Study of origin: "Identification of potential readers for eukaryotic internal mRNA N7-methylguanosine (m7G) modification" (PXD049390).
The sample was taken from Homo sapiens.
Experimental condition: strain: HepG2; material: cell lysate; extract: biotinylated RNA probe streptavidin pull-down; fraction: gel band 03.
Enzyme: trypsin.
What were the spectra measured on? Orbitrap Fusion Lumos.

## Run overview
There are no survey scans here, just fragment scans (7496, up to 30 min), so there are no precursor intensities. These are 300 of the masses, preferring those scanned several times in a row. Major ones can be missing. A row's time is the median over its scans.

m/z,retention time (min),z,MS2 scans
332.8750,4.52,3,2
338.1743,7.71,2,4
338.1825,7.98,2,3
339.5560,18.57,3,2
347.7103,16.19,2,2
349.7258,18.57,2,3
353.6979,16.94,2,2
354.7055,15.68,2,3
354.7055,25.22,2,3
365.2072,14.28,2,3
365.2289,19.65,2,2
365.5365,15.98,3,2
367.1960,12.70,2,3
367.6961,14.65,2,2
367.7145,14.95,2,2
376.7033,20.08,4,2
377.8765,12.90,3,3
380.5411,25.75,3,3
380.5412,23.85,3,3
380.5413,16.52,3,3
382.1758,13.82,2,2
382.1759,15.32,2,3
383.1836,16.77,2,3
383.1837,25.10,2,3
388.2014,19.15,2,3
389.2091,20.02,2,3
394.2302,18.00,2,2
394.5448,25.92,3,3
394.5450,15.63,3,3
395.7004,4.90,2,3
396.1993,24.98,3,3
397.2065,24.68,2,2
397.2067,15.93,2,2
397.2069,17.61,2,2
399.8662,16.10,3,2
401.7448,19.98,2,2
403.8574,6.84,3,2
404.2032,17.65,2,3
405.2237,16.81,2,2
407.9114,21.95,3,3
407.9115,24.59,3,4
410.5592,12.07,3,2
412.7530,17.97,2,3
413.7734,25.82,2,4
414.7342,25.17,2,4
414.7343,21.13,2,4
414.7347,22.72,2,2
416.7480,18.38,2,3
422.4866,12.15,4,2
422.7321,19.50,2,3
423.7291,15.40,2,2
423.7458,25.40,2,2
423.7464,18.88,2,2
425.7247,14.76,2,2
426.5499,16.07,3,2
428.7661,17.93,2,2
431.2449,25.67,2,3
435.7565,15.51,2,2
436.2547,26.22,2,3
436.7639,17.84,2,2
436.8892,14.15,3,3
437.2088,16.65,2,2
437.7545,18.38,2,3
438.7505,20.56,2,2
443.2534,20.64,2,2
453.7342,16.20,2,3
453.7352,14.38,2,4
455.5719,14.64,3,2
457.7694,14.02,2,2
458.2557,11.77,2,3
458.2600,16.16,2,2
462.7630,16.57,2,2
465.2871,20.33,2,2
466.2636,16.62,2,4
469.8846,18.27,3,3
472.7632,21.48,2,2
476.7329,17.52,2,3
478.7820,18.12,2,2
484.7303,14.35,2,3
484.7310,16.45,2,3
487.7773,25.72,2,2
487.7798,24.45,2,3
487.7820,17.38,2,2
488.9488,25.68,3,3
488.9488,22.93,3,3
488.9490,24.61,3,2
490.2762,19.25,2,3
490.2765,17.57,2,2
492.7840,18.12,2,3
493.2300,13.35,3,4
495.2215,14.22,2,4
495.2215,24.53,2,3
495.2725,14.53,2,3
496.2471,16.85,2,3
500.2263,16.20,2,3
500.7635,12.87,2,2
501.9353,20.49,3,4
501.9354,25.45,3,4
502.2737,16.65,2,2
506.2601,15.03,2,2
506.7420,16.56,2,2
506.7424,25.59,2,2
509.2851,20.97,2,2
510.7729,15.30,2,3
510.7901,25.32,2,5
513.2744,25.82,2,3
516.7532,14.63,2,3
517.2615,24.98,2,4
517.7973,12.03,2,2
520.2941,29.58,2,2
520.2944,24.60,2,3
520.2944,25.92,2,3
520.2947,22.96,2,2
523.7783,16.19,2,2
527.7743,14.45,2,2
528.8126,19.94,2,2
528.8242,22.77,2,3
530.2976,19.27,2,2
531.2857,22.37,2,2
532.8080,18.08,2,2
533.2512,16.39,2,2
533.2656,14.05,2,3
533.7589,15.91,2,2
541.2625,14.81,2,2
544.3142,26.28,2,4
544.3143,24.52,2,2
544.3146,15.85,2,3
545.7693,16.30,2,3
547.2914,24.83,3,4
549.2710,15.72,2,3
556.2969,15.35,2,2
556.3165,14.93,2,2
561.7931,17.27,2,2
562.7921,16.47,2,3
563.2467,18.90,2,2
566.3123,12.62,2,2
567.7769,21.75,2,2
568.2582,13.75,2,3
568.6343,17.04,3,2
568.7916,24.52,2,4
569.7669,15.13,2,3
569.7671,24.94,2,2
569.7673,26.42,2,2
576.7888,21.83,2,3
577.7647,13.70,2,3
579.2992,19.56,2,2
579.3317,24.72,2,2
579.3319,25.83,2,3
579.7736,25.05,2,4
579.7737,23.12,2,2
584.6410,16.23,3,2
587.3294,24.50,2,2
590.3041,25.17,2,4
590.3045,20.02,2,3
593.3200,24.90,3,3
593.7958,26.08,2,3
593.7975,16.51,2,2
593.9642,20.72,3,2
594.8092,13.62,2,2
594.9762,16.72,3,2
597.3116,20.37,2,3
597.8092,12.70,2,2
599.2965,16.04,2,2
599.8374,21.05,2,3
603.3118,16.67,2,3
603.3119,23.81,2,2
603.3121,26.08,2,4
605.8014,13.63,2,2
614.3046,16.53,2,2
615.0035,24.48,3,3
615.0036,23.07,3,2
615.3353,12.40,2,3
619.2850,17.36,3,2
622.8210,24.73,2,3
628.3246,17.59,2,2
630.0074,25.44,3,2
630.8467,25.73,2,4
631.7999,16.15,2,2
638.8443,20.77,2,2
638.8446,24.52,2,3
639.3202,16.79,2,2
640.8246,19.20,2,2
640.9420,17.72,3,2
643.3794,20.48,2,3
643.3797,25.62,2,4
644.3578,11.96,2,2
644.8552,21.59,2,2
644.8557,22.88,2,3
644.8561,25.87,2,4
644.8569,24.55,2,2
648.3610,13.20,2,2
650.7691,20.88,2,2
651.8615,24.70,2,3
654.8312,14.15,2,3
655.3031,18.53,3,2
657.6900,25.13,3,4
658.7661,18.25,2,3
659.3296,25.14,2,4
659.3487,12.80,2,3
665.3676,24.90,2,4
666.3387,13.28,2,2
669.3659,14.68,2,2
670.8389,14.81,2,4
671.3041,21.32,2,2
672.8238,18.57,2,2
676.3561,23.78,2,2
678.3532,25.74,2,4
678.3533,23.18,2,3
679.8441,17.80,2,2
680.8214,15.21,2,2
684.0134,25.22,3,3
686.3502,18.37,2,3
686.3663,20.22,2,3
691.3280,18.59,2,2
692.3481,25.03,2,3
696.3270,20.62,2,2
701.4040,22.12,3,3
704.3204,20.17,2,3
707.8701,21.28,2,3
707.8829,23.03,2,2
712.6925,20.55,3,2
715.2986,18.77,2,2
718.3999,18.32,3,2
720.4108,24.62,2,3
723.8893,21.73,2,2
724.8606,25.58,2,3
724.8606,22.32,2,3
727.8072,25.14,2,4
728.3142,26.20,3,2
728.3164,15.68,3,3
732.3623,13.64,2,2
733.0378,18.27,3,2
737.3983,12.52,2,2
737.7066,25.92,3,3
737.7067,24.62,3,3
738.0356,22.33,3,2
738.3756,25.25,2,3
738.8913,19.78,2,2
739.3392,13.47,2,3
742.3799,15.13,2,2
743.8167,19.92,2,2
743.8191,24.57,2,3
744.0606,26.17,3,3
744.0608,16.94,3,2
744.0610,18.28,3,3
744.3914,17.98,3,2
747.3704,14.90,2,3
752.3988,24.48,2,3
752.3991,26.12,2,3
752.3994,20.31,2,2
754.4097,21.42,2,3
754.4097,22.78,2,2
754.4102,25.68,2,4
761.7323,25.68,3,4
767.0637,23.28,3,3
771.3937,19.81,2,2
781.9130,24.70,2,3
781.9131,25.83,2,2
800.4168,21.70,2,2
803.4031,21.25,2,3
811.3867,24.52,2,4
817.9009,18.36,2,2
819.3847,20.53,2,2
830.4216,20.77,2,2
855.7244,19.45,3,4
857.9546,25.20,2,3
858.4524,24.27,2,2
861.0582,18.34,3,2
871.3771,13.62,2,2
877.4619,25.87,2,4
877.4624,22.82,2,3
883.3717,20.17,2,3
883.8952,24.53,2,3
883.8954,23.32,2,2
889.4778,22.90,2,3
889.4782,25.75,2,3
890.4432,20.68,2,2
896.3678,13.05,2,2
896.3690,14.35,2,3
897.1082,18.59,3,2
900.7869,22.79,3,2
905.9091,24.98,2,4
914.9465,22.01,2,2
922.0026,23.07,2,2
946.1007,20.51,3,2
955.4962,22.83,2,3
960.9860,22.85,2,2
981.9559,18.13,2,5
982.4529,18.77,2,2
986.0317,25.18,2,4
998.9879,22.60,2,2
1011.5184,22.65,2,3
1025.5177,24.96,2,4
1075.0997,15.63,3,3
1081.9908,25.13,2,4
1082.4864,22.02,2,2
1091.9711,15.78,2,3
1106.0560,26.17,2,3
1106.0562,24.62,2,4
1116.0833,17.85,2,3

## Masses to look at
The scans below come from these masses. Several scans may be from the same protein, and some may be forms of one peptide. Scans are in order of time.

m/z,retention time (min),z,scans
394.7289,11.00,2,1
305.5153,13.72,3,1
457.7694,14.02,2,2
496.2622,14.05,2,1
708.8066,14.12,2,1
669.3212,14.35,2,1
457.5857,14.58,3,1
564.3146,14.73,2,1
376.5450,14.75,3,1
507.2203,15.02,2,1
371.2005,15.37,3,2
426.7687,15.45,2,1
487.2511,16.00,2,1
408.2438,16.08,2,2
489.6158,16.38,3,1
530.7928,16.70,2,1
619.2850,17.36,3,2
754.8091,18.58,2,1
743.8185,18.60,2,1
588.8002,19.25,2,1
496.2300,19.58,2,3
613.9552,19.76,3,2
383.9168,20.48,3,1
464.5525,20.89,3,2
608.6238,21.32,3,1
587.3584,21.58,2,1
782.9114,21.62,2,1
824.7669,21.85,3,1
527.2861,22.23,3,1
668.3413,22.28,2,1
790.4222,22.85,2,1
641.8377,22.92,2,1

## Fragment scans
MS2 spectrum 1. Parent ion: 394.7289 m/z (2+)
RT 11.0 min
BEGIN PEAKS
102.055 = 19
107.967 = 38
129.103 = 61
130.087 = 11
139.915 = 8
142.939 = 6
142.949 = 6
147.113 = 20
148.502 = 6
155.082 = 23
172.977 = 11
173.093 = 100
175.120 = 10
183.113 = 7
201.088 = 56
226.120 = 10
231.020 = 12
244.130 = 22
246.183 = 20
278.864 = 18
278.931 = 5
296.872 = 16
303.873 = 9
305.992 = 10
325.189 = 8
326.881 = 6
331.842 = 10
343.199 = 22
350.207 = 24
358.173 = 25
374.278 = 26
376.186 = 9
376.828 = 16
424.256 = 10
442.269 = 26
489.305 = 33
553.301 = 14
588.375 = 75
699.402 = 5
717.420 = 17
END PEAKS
Call: AEVDKVK (99%)
Source protein: ATP-dependent RNA helicase DHX30 (DHX30, Q7L2E3)
Annotation: 102.055: imm(E), 129.103: y1-H2O, 130.087: y1-NH3, 147.113: y1, 173.093: a2, 201.088: b2, 244.130: internal DK, 246.183: y2, 343.199: internal VDK, 350.207: y6-H2O 2+, 374.278: y3, 442.269: internal VDKV, 489.305: y4, 588.375: y5, 699.402: y6-H2O, 717.420: y6

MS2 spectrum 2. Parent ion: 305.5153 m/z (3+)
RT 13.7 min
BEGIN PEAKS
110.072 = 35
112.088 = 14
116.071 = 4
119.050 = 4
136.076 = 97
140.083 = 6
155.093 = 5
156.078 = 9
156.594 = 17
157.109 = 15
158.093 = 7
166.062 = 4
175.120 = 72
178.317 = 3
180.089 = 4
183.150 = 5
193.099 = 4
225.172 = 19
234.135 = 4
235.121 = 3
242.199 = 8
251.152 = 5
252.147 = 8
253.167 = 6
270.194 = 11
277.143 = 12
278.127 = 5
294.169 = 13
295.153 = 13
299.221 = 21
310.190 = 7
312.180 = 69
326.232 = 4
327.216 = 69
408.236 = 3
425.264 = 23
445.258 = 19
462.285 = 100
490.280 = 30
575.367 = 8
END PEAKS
Call: RLGYIHR (99%)
Source protein: ATP-dependent RNA helicase A (DHX9, Q08211)
Annotation: 110.072: imm(H), 112.088: imm(R-NH3), 136.076: imm(Y), 156.594: y2 2+, 157.109: y1-H2O, 158.093: y1-NH3, 175.120: y1, 242.199: a2, 251.152: internal IH, 253.167: b2-NH3, 270.194: b2, 294.169: y2-H2O, 295.153: y2-NH3, 299.221: a3, 310.190: b3-NH3, 312.180: y2, 327.216: b3, 408.236: y3-NH3, 425.264: y3, 462.285: a4, 490.280: b4

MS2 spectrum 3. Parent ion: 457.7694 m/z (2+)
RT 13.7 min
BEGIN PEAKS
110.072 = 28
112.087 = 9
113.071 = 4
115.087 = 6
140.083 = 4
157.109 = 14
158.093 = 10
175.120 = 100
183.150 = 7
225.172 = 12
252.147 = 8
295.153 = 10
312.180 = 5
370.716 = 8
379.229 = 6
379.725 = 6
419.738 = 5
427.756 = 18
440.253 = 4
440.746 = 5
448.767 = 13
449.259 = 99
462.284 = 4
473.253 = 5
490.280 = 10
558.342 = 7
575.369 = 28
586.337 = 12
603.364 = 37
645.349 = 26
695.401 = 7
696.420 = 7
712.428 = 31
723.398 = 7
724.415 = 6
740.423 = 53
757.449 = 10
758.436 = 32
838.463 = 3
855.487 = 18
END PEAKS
The same neutral mass as scan 2, at another charge and at about the same time. Shared peaks include scan 2's b4, y1 and y2.
Call: RLGYIHR (99%)
Source protein: ATP-dependent RNA helicase A (DHX9, Q08211)
Annotation: 110.072: imm(H), 112.087: imm(R-NH3), 157.109: y1-H2O, 158.093: y1-NH3, 175.120: y1, 295.153: y2-NH3, 312.180: y2, 370.716: b6 2+, 379.725: y6 2+, 448.767: p-H2O 2+, 449.259: p-NH3 2+, 462.284: a4, 473.253: b4-NH3, 490.280: b4, 575.369: a5, 586.337: b5-NH3, 603.364: b5, 645.349: y5, 712.428: a6, 723.398: b6-NH3, 740.423: b6, 758.436: y6

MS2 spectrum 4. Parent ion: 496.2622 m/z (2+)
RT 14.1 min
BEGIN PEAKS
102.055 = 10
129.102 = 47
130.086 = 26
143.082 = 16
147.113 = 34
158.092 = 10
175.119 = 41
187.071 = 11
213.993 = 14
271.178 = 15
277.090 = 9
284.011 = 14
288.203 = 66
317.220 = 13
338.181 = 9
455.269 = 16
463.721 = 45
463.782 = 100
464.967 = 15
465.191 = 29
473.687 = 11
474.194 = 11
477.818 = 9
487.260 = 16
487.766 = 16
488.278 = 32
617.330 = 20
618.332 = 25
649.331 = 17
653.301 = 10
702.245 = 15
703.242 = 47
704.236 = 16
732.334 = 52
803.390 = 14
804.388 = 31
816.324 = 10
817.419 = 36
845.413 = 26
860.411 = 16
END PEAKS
Call: none found

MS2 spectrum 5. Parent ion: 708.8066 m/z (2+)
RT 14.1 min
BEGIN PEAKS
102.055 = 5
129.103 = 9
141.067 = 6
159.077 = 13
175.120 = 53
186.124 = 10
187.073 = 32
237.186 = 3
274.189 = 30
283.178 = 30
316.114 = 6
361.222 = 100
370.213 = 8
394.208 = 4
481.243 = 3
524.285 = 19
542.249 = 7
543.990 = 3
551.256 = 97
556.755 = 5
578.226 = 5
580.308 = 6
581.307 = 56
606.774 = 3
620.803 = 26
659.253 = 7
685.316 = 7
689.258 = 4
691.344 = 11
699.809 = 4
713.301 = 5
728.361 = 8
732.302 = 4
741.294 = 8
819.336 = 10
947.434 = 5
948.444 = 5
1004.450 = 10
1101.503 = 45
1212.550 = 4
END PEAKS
Call: GEEPGKSC[+47.9847]GYSVR (90%)
Source protein: ATP-dependent RNA helicase A (DHX9, Q08211)
Annotation: 102.055: imm(E), 159.077: a2, 175.120: y1, 186.124: internal GK, 187.073: b2, 274.189: y2, 283.178: internal PGK, 316.114: b3, 361.222: y3, 370.213: internal PGKS, 524.285: y4, 542.249: y10-H2O 2+, 551.256: y10 2+, 578.226: internal PGKSC[+47.9847]G, 581.307: y5, 606.774: y11-H2O 2+, 685.316: b7, 699.809: p-H2O 2+, 732.302: y6, 819.336: y7, 947.434: y8, 948.444: y8 M+1, 1004.450: y9, 1101.503: y10

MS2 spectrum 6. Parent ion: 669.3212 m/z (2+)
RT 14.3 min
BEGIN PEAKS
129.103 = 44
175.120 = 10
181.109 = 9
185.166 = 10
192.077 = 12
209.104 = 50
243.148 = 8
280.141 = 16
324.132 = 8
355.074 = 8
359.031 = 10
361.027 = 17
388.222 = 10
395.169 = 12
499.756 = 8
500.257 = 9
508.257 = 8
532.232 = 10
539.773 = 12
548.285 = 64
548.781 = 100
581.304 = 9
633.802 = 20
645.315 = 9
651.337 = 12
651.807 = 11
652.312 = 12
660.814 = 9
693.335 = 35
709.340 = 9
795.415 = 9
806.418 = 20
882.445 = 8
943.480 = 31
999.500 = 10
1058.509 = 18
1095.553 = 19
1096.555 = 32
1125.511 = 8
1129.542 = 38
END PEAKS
Call: AHADHIGQGFER (99%)
Source protein: Lysine-specific demethylase RSBN1L (RSBN1L, Q6PCB5)
Annotation: 175.120: y1, 181.109: a2, 209.104: b2, 280.141: b3, 324.132: internal HAD, 395.169: b4, 508.257: y4, 532.232: b5, 633.802: y11 2+, 645.315: b6, 660.814: p-NH3 2+, 693.335: y6, 806.418: y7, 943.480: y8, 1058.509: y9, 1129.542: y10

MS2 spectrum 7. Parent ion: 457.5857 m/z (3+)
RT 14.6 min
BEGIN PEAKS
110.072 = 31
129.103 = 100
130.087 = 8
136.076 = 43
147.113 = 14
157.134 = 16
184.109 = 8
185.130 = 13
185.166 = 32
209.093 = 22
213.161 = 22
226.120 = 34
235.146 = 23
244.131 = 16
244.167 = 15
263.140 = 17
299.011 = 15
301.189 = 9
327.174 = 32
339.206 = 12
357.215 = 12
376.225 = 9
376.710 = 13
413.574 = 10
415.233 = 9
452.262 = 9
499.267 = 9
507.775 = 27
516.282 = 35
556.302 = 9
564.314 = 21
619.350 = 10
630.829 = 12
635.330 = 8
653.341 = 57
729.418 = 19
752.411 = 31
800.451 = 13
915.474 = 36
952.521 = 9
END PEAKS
Call: DKLVYVHTNGPK (99%)
Source protein: ATP-dependent RNA helicase DHX30 (DHX30, Q7L2E3)
Annotation: 110.072: imm(H), 129.103: y1-H2O, 130.087: y1-NH3, 136.076: imm(Y), 147.113: y1, 185.166: internal LV-CO, 213.161: internal LV, 226.120: b2-H2O, 235.146: internal VY-CO, 244.131: b2, 244.167: y2, 263.140: internal VY, 301.189: y3, 327.174: y6 2+, 339.206: b3-H2O, 357.215: b3, 376.225: internal LVY, 376.710: y7 2+, 415.233: y4, 499.267: y9-NH3 2+, 507.775: y9 2+, 516.282: y5, 564.314: y10 2+, 619.350: b5, 635.330: y6-H2O, 653.341: y6, 752.411: y7, 915.474: y8

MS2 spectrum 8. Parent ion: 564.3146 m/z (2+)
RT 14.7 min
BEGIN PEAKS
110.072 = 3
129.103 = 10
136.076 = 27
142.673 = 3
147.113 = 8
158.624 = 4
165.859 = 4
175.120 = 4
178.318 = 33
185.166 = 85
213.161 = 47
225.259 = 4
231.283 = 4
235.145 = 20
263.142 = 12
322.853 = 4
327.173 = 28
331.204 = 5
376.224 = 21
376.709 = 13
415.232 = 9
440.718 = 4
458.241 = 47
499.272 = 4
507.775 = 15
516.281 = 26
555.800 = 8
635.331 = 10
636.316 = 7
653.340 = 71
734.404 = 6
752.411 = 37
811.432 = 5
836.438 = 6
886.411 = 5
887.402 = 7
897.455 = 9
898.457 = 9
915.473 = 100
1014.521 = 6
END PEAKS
Compared with scan 7, the neutral mass is about 243.12 Da lighter. The peaks in common include scan 7's y4, y5, y6, y6 2+, y7, y7 2+, y8 and y9 2+. Shifted by that mass: scan 7's b5 to 376.224 (b3 here).
Call: LVYVHTNGPK (99%)
Source protein: ATP-dependent RNA helicase DHX30 (DHX30, Q7L2E3)
Annotation: 110.072: imm(H), 129.103: y1-H2O, 136.076: imm(Y), 147.113: y1, 185.166: a2, 213.161: b2, 235.145: internal VY-CO, 263.142: internal VY, 327.173: y6 2+, 376.224: b3, 376.709: y7 2+, 415.232: y4, 458.241: y8 2+, 499.272: internal VYVH, 507.775: y9 2+, 516.281: y5, 555.800: p-NH3 2+, 635.331: y6-H2O, 636.316: y6-NH3, 653.340: y6, 734.404: y7-H2O, 752.411: y7, 897.455: y8-H2O, 898.457: y8-H2O M+1, 915.473: y8

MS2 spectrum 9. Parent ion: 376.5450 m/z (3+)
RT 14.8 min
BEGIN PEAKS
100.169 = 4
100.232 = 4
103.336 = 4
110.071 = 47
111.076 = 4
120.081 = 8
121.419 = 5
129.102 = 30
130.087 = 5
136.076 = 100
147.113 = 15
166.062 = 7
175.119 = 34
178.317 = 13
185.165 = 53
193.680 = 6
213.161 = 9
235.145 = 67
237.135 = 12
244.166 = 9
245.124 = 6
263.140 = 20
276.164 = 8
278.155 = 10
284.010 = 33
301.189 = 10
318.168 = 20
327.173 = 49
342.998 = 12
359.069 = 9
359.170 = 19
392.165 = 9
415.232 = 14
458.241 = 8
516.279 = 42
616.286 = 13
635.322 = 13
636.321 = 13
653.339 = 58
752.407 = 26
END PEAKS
The same neutral mass as scan 8, at another charge and at about the same time. The peaks in common include scan 8's b2, y1, y4, y5, y6, y6 2+, y7 and y8 2+.
Call: LVYVHTNGPK (99%)
Source protein: ATP-dependent RNA helicase DHX30 (DHX30, Q7L2E3)
Annotation: 110.071: imm(H), 111.076: imm(H) M+1, 129.102: y1-H2O, 130.087: y1-NH3, 136.076: imm(Y), 147.113: y1, 185.165: a2, 213.161: b2, 235.145: internal VY-CO, 237.135: internal VH, 244.166: y2, 263.140: internal VY, 301.189: y3, 318.168: y6-H2O 2+, 327.173: y6 2+, 415.232: y4, 458.241: y8 2+, 516.279: y5, 635.322: y6-H2O, 653.339: y6, 752.407: y7

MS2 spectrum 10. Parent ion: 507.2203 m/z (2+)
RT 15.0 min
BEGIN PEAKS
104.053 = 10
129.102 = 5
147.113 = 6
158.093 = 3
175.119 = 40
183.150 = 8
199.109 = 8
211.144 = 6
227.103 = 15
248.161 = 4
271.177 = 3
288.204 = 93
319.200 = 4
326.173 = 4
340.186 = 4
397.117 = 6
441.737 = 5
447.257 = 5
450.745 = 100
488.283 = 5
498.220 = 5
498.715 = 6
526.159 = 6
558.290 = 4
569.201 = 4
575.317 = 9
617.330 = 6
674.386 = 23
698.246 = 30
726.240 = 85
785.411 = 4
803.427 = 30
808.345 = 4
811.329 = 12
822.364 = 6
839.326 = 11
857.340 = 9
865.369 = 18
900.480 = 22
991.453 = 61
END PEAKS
Call: MGGEEAEIR with a sodium ion in place of a proton (+21.982 Da) (unlocalised) (90%)
Source protein: ATP-dependent RNA helicase A (DHX9, Q08211)
Annotation: 104.053: imm(M), 158.093: y1-NH3, 175.119: y1, 271.177: y2-NH3, 288.204: y2, 397.117: b4, 488.283: y4, 498.220: p-H2O 2+, 498.715: p-NH3 2+, 526.159: b5, 617.330: y5, 698.246: a7, 726.240: b7, 808.345: y7-NH3, 811.329: a8, 839.326: b8, 865.369: y8-NH3

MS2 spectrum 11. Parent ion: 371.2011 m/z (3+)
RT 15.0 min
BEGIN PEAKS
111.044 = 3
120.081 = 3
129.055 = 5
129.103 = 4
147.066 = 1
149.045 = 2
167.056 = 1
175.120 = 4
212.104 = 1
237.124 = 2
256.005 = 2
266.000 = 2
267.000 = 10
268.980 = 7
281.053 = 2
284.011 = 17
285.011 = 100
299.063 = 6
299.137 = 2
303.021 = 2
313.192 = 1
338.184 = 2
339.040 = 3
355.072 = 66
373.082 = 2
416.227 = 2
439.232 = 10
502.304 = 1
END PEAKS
Call: FKPNSVTYR (90%)
Source protein: ATP-dependent RNA helicase DHX30 (DHX30, Q7L2E3)
Annotation: 120.081: imm(F), 175.120: y1, 338.184: y2, 439.232: y3

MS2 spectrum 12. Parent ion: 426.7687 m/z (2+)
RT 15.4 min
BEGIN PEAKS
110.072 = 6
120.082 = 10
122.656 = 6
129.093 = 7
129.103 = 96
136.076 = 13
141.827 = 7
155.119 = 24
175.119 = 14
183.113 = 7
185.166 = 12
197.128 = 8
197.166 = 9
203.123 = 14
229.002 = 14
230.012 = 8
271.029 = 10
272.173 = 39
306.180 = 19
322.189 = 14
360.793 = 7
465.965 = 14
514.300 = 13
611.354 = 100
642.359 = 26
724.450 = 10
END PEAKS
Call: KLPIEPR (98%)
Source protein: ATP-dependent RNA helicase A (DHX9, Q08211)
Annotation: 175.119: y1, 272.173: y2, 306.180: y5 2+, 514.300: y4, 611.354: y5

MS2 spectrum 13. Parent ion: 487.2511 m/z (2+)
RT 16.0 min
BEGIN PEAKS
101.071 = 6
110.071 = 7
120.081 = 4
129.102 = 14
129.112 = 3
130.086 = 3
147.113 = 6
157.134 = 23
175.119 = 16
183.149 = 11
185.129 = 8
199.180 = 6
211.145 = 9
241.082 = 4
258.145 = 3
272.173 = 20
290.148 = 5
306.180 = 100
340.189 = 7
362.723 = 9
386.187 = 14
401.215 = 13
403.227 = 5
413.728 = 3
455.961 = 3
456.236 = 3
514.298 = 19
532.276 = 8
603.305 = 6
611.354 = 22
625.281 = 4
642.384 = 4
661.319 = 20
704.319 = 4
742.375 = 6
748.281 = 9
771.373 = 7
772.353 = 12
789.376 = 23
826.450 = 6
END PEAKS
Call: ALQEEIDR (99%)
Source protein: Lysine-rich nucleolar protein 1 (KNOP1, Q1ED39)
Annotation: 101.071: imm(Q), 157.134: a2, 175.119: y1, 185.129: b2, 290.148: y2, 386.187: y6-H2O 2+, 403.227: y3, 532.276: y4, 661.319: y5, 771.373: y6-H2O, 772.353: y6-NH3, 789.376: y6

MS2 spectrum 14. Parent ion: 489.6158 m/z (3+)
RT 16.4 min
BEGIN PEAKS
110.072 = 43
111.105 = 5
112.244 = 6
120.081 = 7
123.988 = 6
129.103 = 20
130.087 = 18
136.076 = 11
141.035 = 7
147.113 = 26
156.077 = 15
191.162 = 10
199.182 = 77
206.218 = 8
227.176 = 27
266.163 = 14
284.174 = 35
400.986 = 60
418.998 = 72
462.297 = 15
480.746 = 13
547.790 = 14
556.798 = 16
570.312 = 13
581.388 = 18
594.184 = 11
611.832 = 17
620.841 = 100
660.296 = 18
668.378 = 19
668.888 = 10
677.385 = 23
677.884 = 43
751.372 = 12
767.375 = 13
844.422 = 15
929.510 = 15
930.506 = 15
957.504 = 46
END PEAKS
Call: ILTTEGRN[+0.9840]ALIHK (95%)
Source protein: ATP-dependent RNA helicase A (DHX9, Q08211)
Annotation: 110.072: imm(H), 129.103: y1-H2O, 130.087: y1-NH3, 147.113: y1, 199.182: a2, 227.176: b2, 266.163: y2-H2O, 284.174: y2, 570.312: y10 2+, 581.388: y5, 611.832: y11-H2O 2+, 620.841: y11 2+, 668.378: y12-H2O 2+, 677.385: y12 2+, 929.510: a9, 930.506: a9 M+1, 957.504: b9

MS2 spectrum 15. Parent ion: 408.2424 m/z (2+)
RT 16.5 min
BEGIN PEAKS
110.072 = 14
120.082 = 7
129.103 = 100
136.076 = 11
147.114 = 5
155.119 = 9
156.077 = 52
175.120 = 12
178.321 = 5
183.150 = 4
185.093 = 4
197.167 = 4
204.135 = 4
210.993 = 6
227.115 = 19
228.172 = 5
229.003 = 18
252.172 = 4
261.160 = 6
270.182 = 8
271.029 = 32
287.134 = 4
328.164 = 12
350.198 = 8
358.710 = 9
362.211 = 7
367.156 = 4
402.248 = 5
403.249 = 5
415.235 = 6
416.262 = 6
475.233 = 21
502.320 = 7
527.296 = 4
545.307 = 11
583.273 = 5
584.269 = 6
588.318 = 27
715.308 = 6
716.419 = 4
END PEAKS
Call: VKLFTAH (99%)
Source protein: ATP-dependent RNA helicase A (DHX9, Q08211)
Annotation: 110.072: imm(H), 120.082: imm(F), 156.077: y1, 227.115: y2, 228.172: b2, 328.164: y3, 350.198: y6-NH3 2+, 358.710: y6 2+, 362.211: internal LFT, 475.233: y4, 588.318: y5, 716.419: y6

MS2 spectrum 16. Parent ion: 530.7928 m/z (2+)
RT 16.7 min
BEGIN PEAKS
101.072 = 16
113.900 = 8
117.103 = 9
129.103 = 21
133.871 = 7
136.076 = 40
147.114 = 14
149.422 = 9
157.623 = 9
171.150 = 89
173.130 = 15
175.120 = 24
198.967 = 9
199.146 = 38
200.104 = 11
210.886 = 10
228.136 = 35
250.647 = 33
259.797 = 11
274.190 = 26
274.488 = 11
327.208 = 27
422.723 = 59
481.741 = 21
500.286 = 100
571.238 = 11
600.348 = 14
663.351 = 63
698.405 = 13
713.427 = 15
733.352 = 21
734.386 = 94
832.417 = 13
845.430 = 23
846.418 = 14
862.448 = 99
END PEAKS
Call: VVQAYPEVR (99%)
Source protein: ATP-dependent RNA helicase A (DHX9, Q08211)
Annotation: 101.072: imm(Q), 136.076: imm(Y), 171.150: a2, 175.120: y1, 199.146: b2, 200.104: internal QA, 228.136: internal VQ, 250.647: y4 2+, 274.190: y2, 327.208: b3, 422.723: y7-H2O 2+, 500.286: y4, 663.351: y5, 734.386: y6, 862.448: y7

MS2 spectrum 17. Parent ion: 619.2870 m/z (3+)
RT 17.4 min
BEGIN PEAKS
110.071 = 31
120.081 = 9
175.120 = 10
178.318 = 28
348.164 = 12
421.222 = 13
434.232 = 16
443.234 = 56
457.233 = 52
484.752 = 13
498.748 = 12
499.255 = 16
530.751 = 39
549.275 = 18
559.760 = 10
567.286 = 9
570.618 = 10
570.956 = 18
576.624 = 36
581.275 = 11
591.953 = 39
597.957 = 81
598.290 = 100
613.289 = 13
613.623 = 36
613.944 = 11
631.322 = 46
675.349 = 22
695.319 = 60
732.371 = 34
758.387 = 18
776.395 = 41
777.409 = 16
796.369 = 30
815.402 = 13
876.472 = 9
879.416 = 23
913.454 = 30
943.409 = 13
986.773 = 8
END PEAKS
Call: FERLETHM[+15.9949]TPEM[+15.9949]FR (90%)
Source protein: ATP-dependent RNA helicase A (DHX9, Q08211)
Annotation: 110.071: imm(H), 120.081: imm(F), 175.120: y1, 348.164: y5 2+, 457.233: b7 2+, 530.751: b8 2+, 581.275: b9 2+, 597.957: p-CH4SO 3+, 598.290: p-CH4SO 3+ M+1, 613.289: p-H2O 3+, 613.623: p-NH3 3+, 631.322: y5-CH4SO, 675.349: b5, 695.319: y5, 732.371: y6-CH4SO, 758.387: b6-H2O, 776.395: b6, 796.369: y6, 913.454: b7, 943.409: y7

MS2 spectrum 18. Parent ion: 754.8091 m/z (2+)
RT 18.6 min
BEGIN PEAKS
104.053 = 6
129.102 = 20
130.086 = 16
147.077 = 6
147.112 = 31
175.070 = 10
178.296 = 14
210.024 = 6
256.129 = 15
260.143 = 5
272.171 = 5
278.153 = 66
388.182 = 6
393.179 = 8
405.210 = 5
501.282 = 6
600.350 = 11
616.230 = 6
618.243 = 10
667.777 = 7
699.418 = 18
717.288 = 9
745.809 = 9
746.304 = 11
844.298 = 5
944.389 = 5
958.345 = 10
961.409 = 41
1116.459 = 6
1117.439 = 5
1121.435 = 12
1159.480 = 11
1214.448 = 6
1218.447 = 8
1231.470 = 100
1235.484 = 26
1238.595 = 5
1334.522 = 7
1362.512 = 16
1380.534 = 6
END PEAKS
Call: none found

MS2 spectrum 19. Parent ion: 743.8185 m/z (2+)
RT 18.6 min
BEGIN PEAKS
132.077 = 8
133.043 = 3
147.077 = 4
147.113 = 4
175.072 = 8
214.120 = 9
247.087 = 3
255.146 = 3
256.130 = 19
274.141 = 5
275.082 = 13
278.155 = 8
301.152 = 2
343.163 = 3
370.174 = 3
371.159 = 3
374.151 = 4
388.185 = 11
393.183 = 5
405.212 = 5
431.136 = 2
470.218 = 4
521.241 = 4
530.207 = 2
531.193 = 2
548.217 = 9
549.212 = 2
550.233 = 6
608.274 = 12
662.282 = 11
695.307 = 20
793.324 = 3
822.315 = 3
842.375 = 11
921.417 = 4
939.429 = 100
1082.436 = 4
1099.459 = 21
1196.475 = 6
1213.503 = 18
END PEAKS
Call: SSVNC[+57.0215]PFSSQDMK (99%)
Source protein: ATP-dependent RNA helicase A (DHX9, Q08211)
Annotation: 133.043: imm(C(cam)), 147.077: a2, 147.113: y1, 175.072: b2, 214.120: internal VN, 247.087: internal NC[+57.0215]-CO, 256.130: b3-H2O, 274.141: b3, 275.082: internal NC[+57.0215], 278.155: y2, 301.152: internal SVN, 370.174: b4-H2O, 371.159: b4-NH3, 374.151: internal VNC[+57.0215], 388.185: b4, 393.183: y3, 470.218: y8 2+, 521.241: y4, 530.207: b5-H2O, 531.193: b5-NH3, 548.217: b5, 550.233: y9 2+, 608.274: y5, 662.282: internal PFSSQD, 695.307: y6, 842.375: y7, 921.417: y8-H2O, 939.429: y8, 1082.436: y9-NH3, 1099.459: y9, 1196.475: y10-NH3, 1213.503: y10

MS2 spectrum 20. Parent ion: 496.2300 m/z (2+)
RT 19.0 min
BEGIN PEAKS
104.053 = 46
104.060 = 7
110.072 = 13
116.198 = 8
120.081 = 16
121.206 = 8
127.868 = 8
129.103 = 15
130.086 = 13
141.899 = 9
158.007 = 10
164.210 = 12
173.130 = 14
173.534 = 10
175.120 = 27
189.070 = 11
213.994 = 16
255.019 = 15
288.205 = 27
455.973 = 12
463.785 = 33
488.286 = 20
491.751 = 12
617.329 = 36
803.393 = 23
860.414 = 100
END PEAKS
Relative to scan 10, this peptide measures about 21.98 Da lighter. The peaks in common include scan 10's y1, y2, y4 and y5.
Call: MGGEEAEIR (99%)
Source protein: ATP-dependent RNA helicase A (DHX9, Q08211)
Annotation: 104.053: imm(M), 175.120: y1, 189.070: b2, 288.205: y2, 488.286: y4, 617.329: y5, 803.393: y7, 860.414: y8

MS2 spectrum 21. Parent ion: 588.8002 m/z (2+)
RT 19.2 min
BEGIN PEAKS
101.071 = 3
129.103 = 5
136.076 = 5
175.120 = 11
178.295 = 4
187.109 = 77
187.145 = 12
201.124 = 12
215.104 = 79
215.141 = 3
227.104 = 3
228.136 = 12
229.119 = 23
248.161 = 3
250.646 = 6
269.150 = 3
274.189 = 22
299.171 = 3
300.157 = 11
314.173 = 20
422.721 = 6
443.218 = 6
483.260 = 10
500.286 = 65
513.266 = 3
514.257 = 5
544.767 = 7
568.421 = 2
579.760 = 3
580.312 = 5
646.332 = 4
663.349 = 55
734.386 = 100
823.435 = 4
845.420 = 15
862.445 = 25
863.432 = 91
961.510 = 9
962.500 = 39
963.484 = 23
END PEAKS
Relative to scan 16, the neutral mass is about 116.01 Da heavier. The peaks in common include scan 16's y1, y2, y4, y5 and y6. Moved by the same mass: scan 16's b3 to 443.218 (b4 here).
Call: DVVQ[+0.9840]AYPEVR (99%)
Source protein: ATP-dependent RNA helicase A (DHX9, Q08211)
Annotation: 136.076: imm(Y), 175.120: y1, 187.109: a2, 201.124: internal VQ[+0.9840]-CO, 215.104: b2, 227.104: internal PE, 229.119: internal VQ[+0.9840], 274.189: y2, 300.157: internal VQ[+0.9840]A, 314.173: b3, 443.218: b4, 483.260: y4-NH3, 500.286: y4, 514.257: b5, 663.349: y5, 734.386: y6, 845.420: y7-H2O, 863.432: y7, 962.500: y8

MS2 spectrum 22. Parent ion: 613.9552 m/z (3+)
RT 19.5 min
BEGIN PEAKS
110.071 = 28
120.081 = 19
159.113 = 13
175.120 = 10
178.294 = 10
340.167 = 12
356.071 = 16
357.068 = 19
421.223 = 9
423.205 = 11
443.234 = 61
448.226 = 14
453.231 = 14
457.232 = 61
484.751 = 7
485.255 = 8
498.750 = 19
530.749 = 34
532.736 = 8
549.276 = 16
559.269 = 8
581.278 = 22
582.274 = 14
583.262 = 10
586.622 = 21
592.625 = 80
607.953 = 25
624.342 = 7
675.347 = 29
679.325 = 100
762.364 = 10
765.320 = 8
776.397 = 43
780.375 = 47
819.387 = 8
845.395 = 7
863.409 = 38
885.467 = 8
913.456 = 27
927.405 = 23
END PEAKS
Against scan 17, the neutral mass is about 16.00 Da lighter. The peaks in common include scan 17's b5, b6, b7, b7 2+, b8 2+, b9 2+ and y1. Moved by the same mass, divided by the ion's charge: scan 17's y5 to 679.325, y5 2+ to 340.167, y6 to 780.375, y7 to 927.405.
Call: FERLETHM[+15.9949]TPEMFR (99%)
Source protein: ATP-dependent RNA helicase A (DHX9, Q08211)
Annotation: 110.071: imm(H), 120.081: imm(F), 175.120: y1, 340.167: y5 2+, 448.226: b7-H2O 2+, 453.231: y3, 457.232: b7 2+, 530.749: b8 2+, 532.736: y8 2+, 581.278: b9 2+, 582.274: y4, 583.262: y9 2+, 592.625: p-CH4SO 3+, 607.953: p-H2O 3+, 675.347: b5, 679.325: y5, 762.364: y6-H2O, 776.397: b6, 780.375: y6, 863.409: y7-CH4SO, 885.467: a7, 913.456: b7, 927.405: y7

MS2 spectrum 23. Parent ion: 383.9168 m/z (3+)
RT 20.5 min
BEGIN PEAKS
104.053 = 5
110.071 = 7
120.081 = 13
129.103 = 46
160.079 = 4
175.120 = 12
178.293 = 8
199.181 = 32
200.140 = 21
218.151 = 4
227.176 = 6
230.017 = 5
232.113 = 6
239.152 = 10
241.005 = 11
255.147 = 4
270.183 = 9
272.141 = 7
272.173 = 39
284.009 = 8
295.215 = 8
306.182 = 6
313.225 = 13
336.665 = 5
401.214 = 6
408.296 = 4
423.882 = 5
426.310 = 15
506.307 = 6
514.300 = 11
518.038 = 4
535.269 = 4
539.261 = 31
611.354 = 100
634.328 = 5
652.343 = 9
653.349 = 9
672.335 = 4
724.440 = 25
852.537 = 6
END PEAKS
Against scan 12, the neutral mass is about 297.21 Da heavier. Recurring here: scan 12's y1, y2, y4, y5 and y5 2+.
Call: ILAKLPIEPR (99%)
Source protein: ATP-dependent RNA helicase A (DHX9, Q08211)
Annotation: 175.120: y1, 199.181: a2, 200.140: internal AK, 227.176: b2, 255.147: y2-NH3, 272.173: y2, 306.182: y5 2+, 313.225: internal LAK, 401.214: y3, 408.296: b4-H2O, 426.310: b4, 514.300: y4, 611.354: y5, 724.440: y6, 852.537: y7

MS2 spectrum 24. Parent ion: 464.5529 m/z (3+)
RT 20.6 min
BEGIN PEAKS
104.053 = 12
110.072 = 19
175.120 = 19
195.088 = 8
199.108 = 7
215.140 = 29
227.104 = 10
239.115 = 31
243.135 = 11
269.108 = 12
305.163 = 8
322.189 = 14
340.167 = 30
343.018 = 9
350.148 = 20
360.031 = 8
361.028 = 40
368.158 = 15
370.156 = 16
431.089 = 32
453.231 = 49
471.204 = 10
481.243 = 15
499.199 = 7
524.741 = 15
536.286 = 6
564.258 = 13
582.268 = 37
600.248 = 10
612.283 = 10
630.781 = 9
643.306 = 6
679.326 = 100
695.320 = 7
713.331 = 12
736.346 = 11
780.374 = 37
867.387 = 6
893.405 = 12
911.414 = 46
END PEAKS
Compared with scan 22, this peptide measures about 448.21 Da lighter. The peaks in common include that scan's y1, y3, y4, y5, y5 2+ and y6.
Call: LETHMTPEMFR (99%)
Source protein: ATP-dependent RNA helicase A (DHX9, Q08211)
Annotation: 104.053: imm(M), 110.072: imm(H), 175.120: y1, 199.108: internal TP, 215.140: a2, 227.104: internal PE, 239.115: internal TH, 243.135: b2, 269.108: internal HM, 305.163: y2-NH3, 322.189: y2, 340.167: y5 2+, 350.148: internal ETH-H2O, 368.158: internal ETH, 370.156: internal THM, 453.231: y3, 471.204: internal THMT, 481.243: b4, 499.199: internal ETHM, 524.741: y8 2+, 564.258: y4-H2O, 582.268: y4, 612.283: b5, 630.781: y10-H2O 2+, 679.326: y5, 695.320: b6-H2O, 713.331: b6, 780.374: y6, 893.405: y7-H2O, 911.414: y7

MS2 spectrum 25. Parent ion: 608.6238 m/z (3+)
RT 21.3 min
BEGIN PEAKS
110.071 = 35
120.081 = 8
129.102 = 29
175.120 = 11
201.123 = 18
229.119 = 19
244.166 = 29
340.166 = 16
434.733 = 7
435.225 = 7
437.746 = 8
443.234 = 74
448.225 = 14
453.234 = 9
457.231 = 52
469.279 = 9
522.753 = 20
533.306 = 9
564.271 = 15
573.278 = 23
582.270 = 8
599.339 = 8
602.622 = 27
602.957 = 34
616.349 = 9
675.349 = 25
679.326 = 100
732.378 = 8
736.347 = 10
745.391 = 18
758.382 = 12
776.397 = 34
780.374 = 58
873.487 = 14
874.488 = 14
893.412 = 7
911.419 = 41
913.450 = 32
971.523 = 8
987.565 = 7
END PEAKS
Against scan 22, this peptide measures about 15.99 Da lighter. Recurring here: scan 22's b7, b7 2+, y1, y3, y4, y5, y5 2+ and y6. Shifted by that mass, divided by the ion's charge: that scan's b8 2+ to 522.753, b9 2+ to 573.278, y7 to 911.419.
Call: FERLETHMTPEMFR (99%)
Source protein: ATP-dependent RNA helicase A (DHX9, Q08211)
Annotation: 110.071: imm(H), 120.081: imm(F), 175.120: y1, 340.166: y5 2+, 448.225: b7-H2O 2+, 453.234: y3, 457.231: b7 2+, 522.753: b8 2+, 573.278: b9 2+, 582.270: y4, 602.622: p-H2O 3+, 602.957: p-NH3 3+, 675.349: b5, 679.326: y5, 758.382: b6-H2O, 776.397: b6, 780.374: y6, 893.412: y7-H2O, 911.419: y7, 913.450: b7
Probable co-eluting peptide: DLLKEFPQPK, charge 2, m/z 607.84; its peaks: 229.119: b2, 244.166: y2, 469.279: y4, 599.339: b5, 616.349: y5, 745.391: y6, 873.487: y7, 971.523: b8

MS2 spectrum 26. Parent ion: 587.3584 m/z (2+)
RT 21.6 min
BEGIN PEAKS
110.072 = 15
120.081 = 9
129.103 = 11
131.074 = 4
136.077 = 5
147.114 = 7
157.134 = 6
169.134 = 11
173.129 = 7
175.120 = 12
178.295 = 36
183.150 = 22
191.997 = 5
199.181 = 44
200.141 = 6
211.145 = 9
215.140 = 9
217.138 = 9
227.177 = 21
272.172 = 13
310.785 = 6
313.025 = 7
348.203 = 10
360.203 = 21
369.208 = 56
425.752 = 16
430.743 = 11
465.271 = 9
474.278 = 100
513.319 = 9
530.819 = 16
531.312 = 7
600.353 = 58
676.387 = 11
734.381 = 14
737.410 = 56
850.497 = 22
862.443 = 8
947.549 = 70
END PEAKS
Call: ILPLHSQIPR (99%)
Source protein: ATP-dependent RNA helicase A (DHX9, Q08211)
Annotation: 110.072: imm(H), 175.120: y1, 183.150: internal LP-CO, 199.181: a2, 211.145: internal LP, 227.177: b2, 272.172: y2, 348.203: internal PLH, 360.203: y6-H2O 2+, 369.208: y6 2+, 425.752: y7 2+, 465.271: y8-H2O 2+, 474.278: y8 2+, 513.319: y4, 530.819: y9 2+, 600.353: y5, 676.387: internal PLHSQI, 737.410: y6, 850.497: y7, 947.549: y8

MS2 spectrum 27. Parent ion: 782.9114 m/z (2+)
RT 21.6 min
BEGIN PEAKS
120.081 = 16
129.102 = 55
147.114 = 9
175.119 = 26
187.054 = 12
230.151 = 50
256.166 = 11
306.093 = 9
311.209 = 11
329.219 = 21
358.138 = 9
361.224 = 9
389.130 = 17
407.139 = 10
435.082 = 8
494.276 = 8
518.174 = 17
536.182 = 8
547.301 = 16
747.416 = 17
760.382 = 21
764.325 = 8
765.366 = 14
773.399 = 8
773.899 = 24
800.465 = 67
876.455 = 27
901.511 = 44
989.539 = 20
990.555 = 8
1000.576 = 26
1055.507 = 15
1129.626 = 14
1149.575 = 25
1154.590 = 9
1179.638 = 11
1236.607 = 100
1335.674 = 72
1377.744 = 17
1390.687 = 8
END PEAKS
Call: TKVSC[+57.0215]LETVWVSR (99%)
Source protein: ATP-dependent RNA helicase DHX30 (DHX30, Q7L2E3)
Annotation: 175.119: y1, 230.151: b2, 311.209: b3-H2O, 329.219: b3, 361.224: y3, 547.301: y4, 747.416: y6, 876.455: y7, 989.539: y8, 1149.575: y9, 1236.607: y10, 1335.674: y11
Probable co-eluting peptide: MGFTEVTPVTGASLR, charge 2, m/z 783.40; its peaks: 800.465: y8, 901.511: y9, 1000.576: y10, 1129.626: y11, 1377.744: y13

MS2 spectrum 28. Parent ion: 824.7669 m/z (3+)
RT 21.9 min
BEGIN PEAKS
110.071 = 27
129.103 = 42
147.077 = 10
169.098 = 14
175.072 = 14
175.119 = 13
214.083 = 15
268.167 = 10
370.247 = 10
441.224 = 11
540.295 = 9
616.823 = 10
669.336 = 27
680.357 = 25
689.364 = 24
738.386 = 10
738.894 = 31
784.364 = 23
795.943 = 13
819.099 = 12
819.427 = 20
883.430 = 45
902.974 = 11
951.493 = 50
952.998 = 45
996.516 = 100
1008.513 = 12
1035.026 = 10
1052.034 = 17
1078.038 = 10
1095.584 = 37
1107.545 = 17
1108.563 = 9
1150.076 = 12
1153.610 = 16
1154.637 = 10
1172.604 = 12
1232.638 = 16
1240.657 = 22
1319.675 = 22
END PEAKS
Call: KLQSNPSLEGVSHVIVDEVHER (99%)
Source protein: ATP-dependent RNA helicase DHX30 (DHX30, Q7L2E3)
Annotation: 110.071: imm(H), 175.119: y1, 370.247: b3, 441.224: y3, 540.295: y4, 616.823: y10 2+, 669.336: y5, 680.357: b13-H2O 2+, 689.364: b13 2+, 738.386: y13 2+, 738.894: b14 2+, 784.364: y6, 819.099: p-NH3 3+, 819.427: p-NH3 3+ M+1, 883.430: y7, 902.974: y16 2+, 951.493: y17 2+, 996.516: y8, 1008.513: y18 2+, 1052.034: y19 2+, 1095.584: y9, 1107.545: y20-NH3 2+, 1153.610: b11, 1172.604: y21 2+, 1232.638: y10, 1240.657: b12, 1319.675: y11

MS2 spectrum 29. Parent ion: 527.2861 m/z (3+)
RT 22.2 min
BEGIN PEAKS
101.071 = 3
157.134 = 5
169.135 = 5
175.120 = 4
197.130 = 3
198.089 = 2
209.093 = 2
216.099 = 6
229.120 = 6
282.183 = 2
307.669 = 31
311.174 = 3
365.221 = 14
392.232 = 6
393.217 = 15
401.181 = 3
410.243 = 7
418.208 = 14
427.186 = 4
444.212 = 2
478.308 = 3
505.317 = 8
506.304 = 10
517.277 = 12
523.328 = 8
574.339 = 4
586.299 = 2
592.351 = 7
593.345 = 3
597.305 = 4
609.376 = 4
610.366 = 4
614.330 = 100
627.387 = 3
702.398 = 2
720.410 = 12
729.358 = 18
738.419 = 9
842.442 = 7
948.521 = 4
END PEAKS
Call: QPAIISQLDPVNER (99%)
Source protein: ATP-dependent RNA helicase A (DHX9, Q08211)
Annotation: 101.071: a1, 169.135: internal PV-CO, 175.120: y1, 197.130: internal PV, 198.089: internal SQ-H2O, 209.093: b2-NH3, 216.099: internal SQ, 229.120: internal LD, 282.183: internal PAI, 307.669: y5 2+, 311.174: internal PVN, 392.232: b4-H2O, 393.217: b4-NH3, 401.181: y3-NH3, 410.243: b4, 418.208: y3, 444.212: internal SQLD, 505.317: b5-H2O, 506.304: b5-NH3, 517.277: y4, 523.328: b5, 592.351: b6-H2O, 597.305: y5-NH3, 610.366: b6, 614.330: y5, 720.410: b7-H2O, 729.358: y6, 738.419: b7, 842.442: y7, 948.521: b9-H2O

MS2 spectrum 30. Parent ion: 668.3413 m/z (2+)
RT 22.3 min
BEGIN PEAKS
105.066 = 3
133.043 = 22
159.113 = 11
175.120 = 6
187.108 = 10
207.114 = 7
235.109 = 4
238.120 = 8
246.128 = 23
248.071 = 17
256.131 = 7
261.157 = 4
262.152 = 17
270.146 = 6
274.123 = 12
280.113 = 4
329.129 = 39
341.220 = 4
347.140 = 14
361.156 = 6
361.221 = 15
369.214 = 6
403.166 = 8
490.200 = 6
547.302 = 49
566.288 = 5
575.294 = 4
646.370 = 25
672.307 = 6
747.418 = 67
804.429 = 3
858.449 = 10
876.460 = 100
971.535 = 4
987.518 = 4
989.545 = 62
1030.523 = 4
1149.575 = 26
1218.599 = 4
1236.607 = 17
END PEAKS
Relative to scan 27, the neutral mass is about 229.14 Da lighter. Shared peaks include that scan's y1, y3, y4, y6, y7, y8, y9 and y10.
Call: VSC[+57.0215]LETVWVSR (99%)
Source protein: ATP-dependent RNA helicase DHX30 (DHX30, Q7L2E3)
Annotation: 133.043: imm(C(cam)), 159.113: a2, 175.120: y1, 187.108: b2, 246.128: internal C[+57.0215]L-CO, 248.071: internal SC[+57.0215], 262.152: y2, 274.123: internal C[+57.0215]L, 329.129: b3-H2O, 347.140: b3, 361.156: internal SC[+57.0215]L, 361.221: y3, 403.166: internal C[+57.0215]LE, 490.200: internal SC[+57.0215]LE, 547.302: y4, 566.288: y9-H2O 2+, 575.294: y9 2+, 646.370: y5, 672.307: b6-H2O, 747.418: y6, 858.449: y7-H2O, 876.460: y7, 971.535: y8-H2O, 989.545: y8, 1149.575: y9, 1218.599: y10-H2O, 1236.607: y10

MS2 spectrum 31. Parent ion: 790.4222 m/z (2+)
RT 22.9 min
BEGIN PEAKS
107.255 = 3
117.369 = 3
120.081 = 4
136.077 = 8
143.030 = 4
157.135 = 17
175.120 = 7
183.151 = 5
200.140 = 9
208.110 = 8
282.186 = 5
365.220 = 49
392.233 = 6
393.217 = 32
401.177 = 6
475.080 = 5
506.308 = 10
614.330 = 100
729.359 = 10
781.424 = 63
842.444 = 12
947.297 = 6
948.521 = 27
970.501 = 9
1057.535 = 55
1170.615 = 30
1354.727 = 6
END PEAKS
Same neutral mass as scan 29, at another charge. The peaks in common include that scan's y1, y5, y6 and y7.
Call: QPAIISQLDPVNER (99%)
Source protein: ATP-dependent RNA helicase A (DHX9, Q08211)
Annotation: 175.120: y1, 208.110: b2-H2O, 392.233: b4-H2O, 393.217: b4-NH3, 401.177: y3-NH3, 614.330: y5, 729.359: y6, 781.424: p-H2O 2+, 842.444: y7, 948.521: b9-H2O, 970.501: y8, 1057.535: y9, 1170.615: y10, 1354.727: y12

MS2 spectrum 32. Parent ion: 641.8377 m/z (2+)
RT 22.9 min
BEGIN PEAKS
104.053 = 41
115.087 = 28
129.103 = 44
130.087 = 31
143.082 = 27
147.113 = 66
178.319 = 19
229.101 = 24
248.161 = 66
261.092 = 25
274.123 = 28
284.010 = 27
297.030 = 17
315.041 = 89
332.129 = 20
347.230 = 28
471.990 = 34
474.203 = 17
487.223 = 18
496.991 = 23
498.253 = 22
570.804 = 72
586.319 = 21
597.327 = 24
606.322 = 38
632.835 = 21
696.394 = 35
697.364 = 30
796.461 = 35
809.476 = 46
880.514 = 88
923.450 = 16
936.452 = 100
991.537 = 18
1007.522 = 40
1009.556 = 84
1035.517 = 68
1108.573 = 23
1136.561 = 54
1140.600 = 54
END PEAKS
Call: AAMEALVVEVTK and a sodium ion in place of a proton (+21.982 Da), position not fixed by the fragments (90%)
Source protein: ATP-dependent RNA helicase A (DHX9, Q08211)
Annotation: 104.053: imm(M), 115.087: a2, 129.103: y1-H2O, 130.087: y1-NH3, 143.082: b2, 147.113: y1, 248.161: y2, 261.092: internal ME, 274.123: b3, 332.129: internal AME, 347.230: y3, 474.203: b5, 498.253: y4, 570.804: y10 2+, 597.327: y5, 606.322: y11 2+, 632.835: p-H2O 2+, 696.394: y6, 809.476: y7, 880.514: y8, 936.452: b9, 991.537: y9-H2O, 1007.522: a10, 1009.556: y9, 1035.517: b10, 1108.573: a11, 1136.561: b11, 1140.600: y10

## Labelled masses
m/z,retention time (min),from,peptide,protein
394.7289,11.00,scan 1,AEVDKVK,DHX30
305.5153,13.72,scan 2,RLGYIHR,DHX9
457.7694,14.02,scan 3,RLGYIHR,DHX9
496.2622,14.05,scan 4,unknown,-
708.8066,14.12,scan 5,GEEPGKSC[+47.9847]GYSVR,DHX9
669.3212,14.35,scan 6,AHADHIGQGFER,RSBN1L
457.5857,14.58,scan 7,DKLVYVHTNGPK,DHX30
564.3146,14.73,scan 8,LVYVHTNGPK,DHX30
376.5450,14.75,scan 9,LVYVHTNGPK,DHX30
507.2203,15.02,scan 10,"MGGEEAEIR, carrying a sodium ion in place of a proton (+21.982 Da) at an undetermined site",DHX9
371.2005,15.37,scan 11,FKPNSVTYR,DHX30
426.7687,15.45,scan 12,KLPIEPR,DHX9
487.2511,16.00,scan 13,ALQEEIDR,KNOP1
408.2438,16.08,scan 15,VKLFTAH,DHX9
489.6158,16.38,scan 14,ILTTEGRN[+0.9840]ALIHK,DHX9
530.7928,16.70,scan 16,VVQAYPEVR,DHX9
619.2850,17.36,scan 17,FERLETHM[+15.9949]TPEM[+15.9949]FR,DHX9
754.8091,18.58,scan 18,unknown,-
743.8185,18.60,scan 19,SSVNC[+57.0215]PFSSQDMK,DHX9
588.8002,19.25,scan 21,DVVQ[+0.9840]AYPEVR,DHX9
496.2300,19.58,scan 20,MGGEEAEIR,DHX9
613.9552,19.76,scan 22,FERLETHM[+15.9949]TPEMFR,DHX9
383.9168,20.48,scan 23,ILAKLPIEPR,DHX9
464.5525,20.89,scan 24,LETHMTPEMFR,DHX9
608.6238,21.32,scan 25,FERLETHMTPEMFR,DHX9
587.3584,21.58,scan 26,ILPLHSQIPR,DHX9
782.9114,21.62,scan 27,TKVSC[+57.0215]LETVWVSR,DHX30
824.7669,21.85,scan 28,KLQSNPSLEGVSHVIVDEVHER,DHX30
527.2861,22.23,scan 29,QPAIISQLDPVNER,DHX9
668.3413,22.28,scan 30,VSC[+57.0215]LETVWVSR,DHX30
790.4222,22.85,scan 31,QPAIISQLDPVNER,DHX9
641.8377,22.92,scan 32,"AAMEALVVEVTK and a sodium ion in place of a proton (+21.982 Da), position not fixed by the fragments",DHX9

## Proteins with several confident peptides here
- Scans 1, 7, 8, 9, 11, 27, 28 and 30: 7 peptides of ATP-dependent RNA helicase DHX30 (DHX30, Q7L2E3). These scans cover residues 72-83, 543-564, 761-773, 919-925 and 1041-1049 of its 1194 residues.
- Scans 2, 3, 5, 10, 12, 14, 15, 16, 17, 19, 20, 21, 22, 23, 24, 25, 26, 29, 31 and 32: 15 peptides of ATP-dependent RNA helicase A (DHX9, Q08211). These scans cover residues 462-474, 529-538, 683-692, 736-742, 782-795, 854-863, 899-905, 930-938, 1012-1037 and 1105-1130 of its 1270 residues.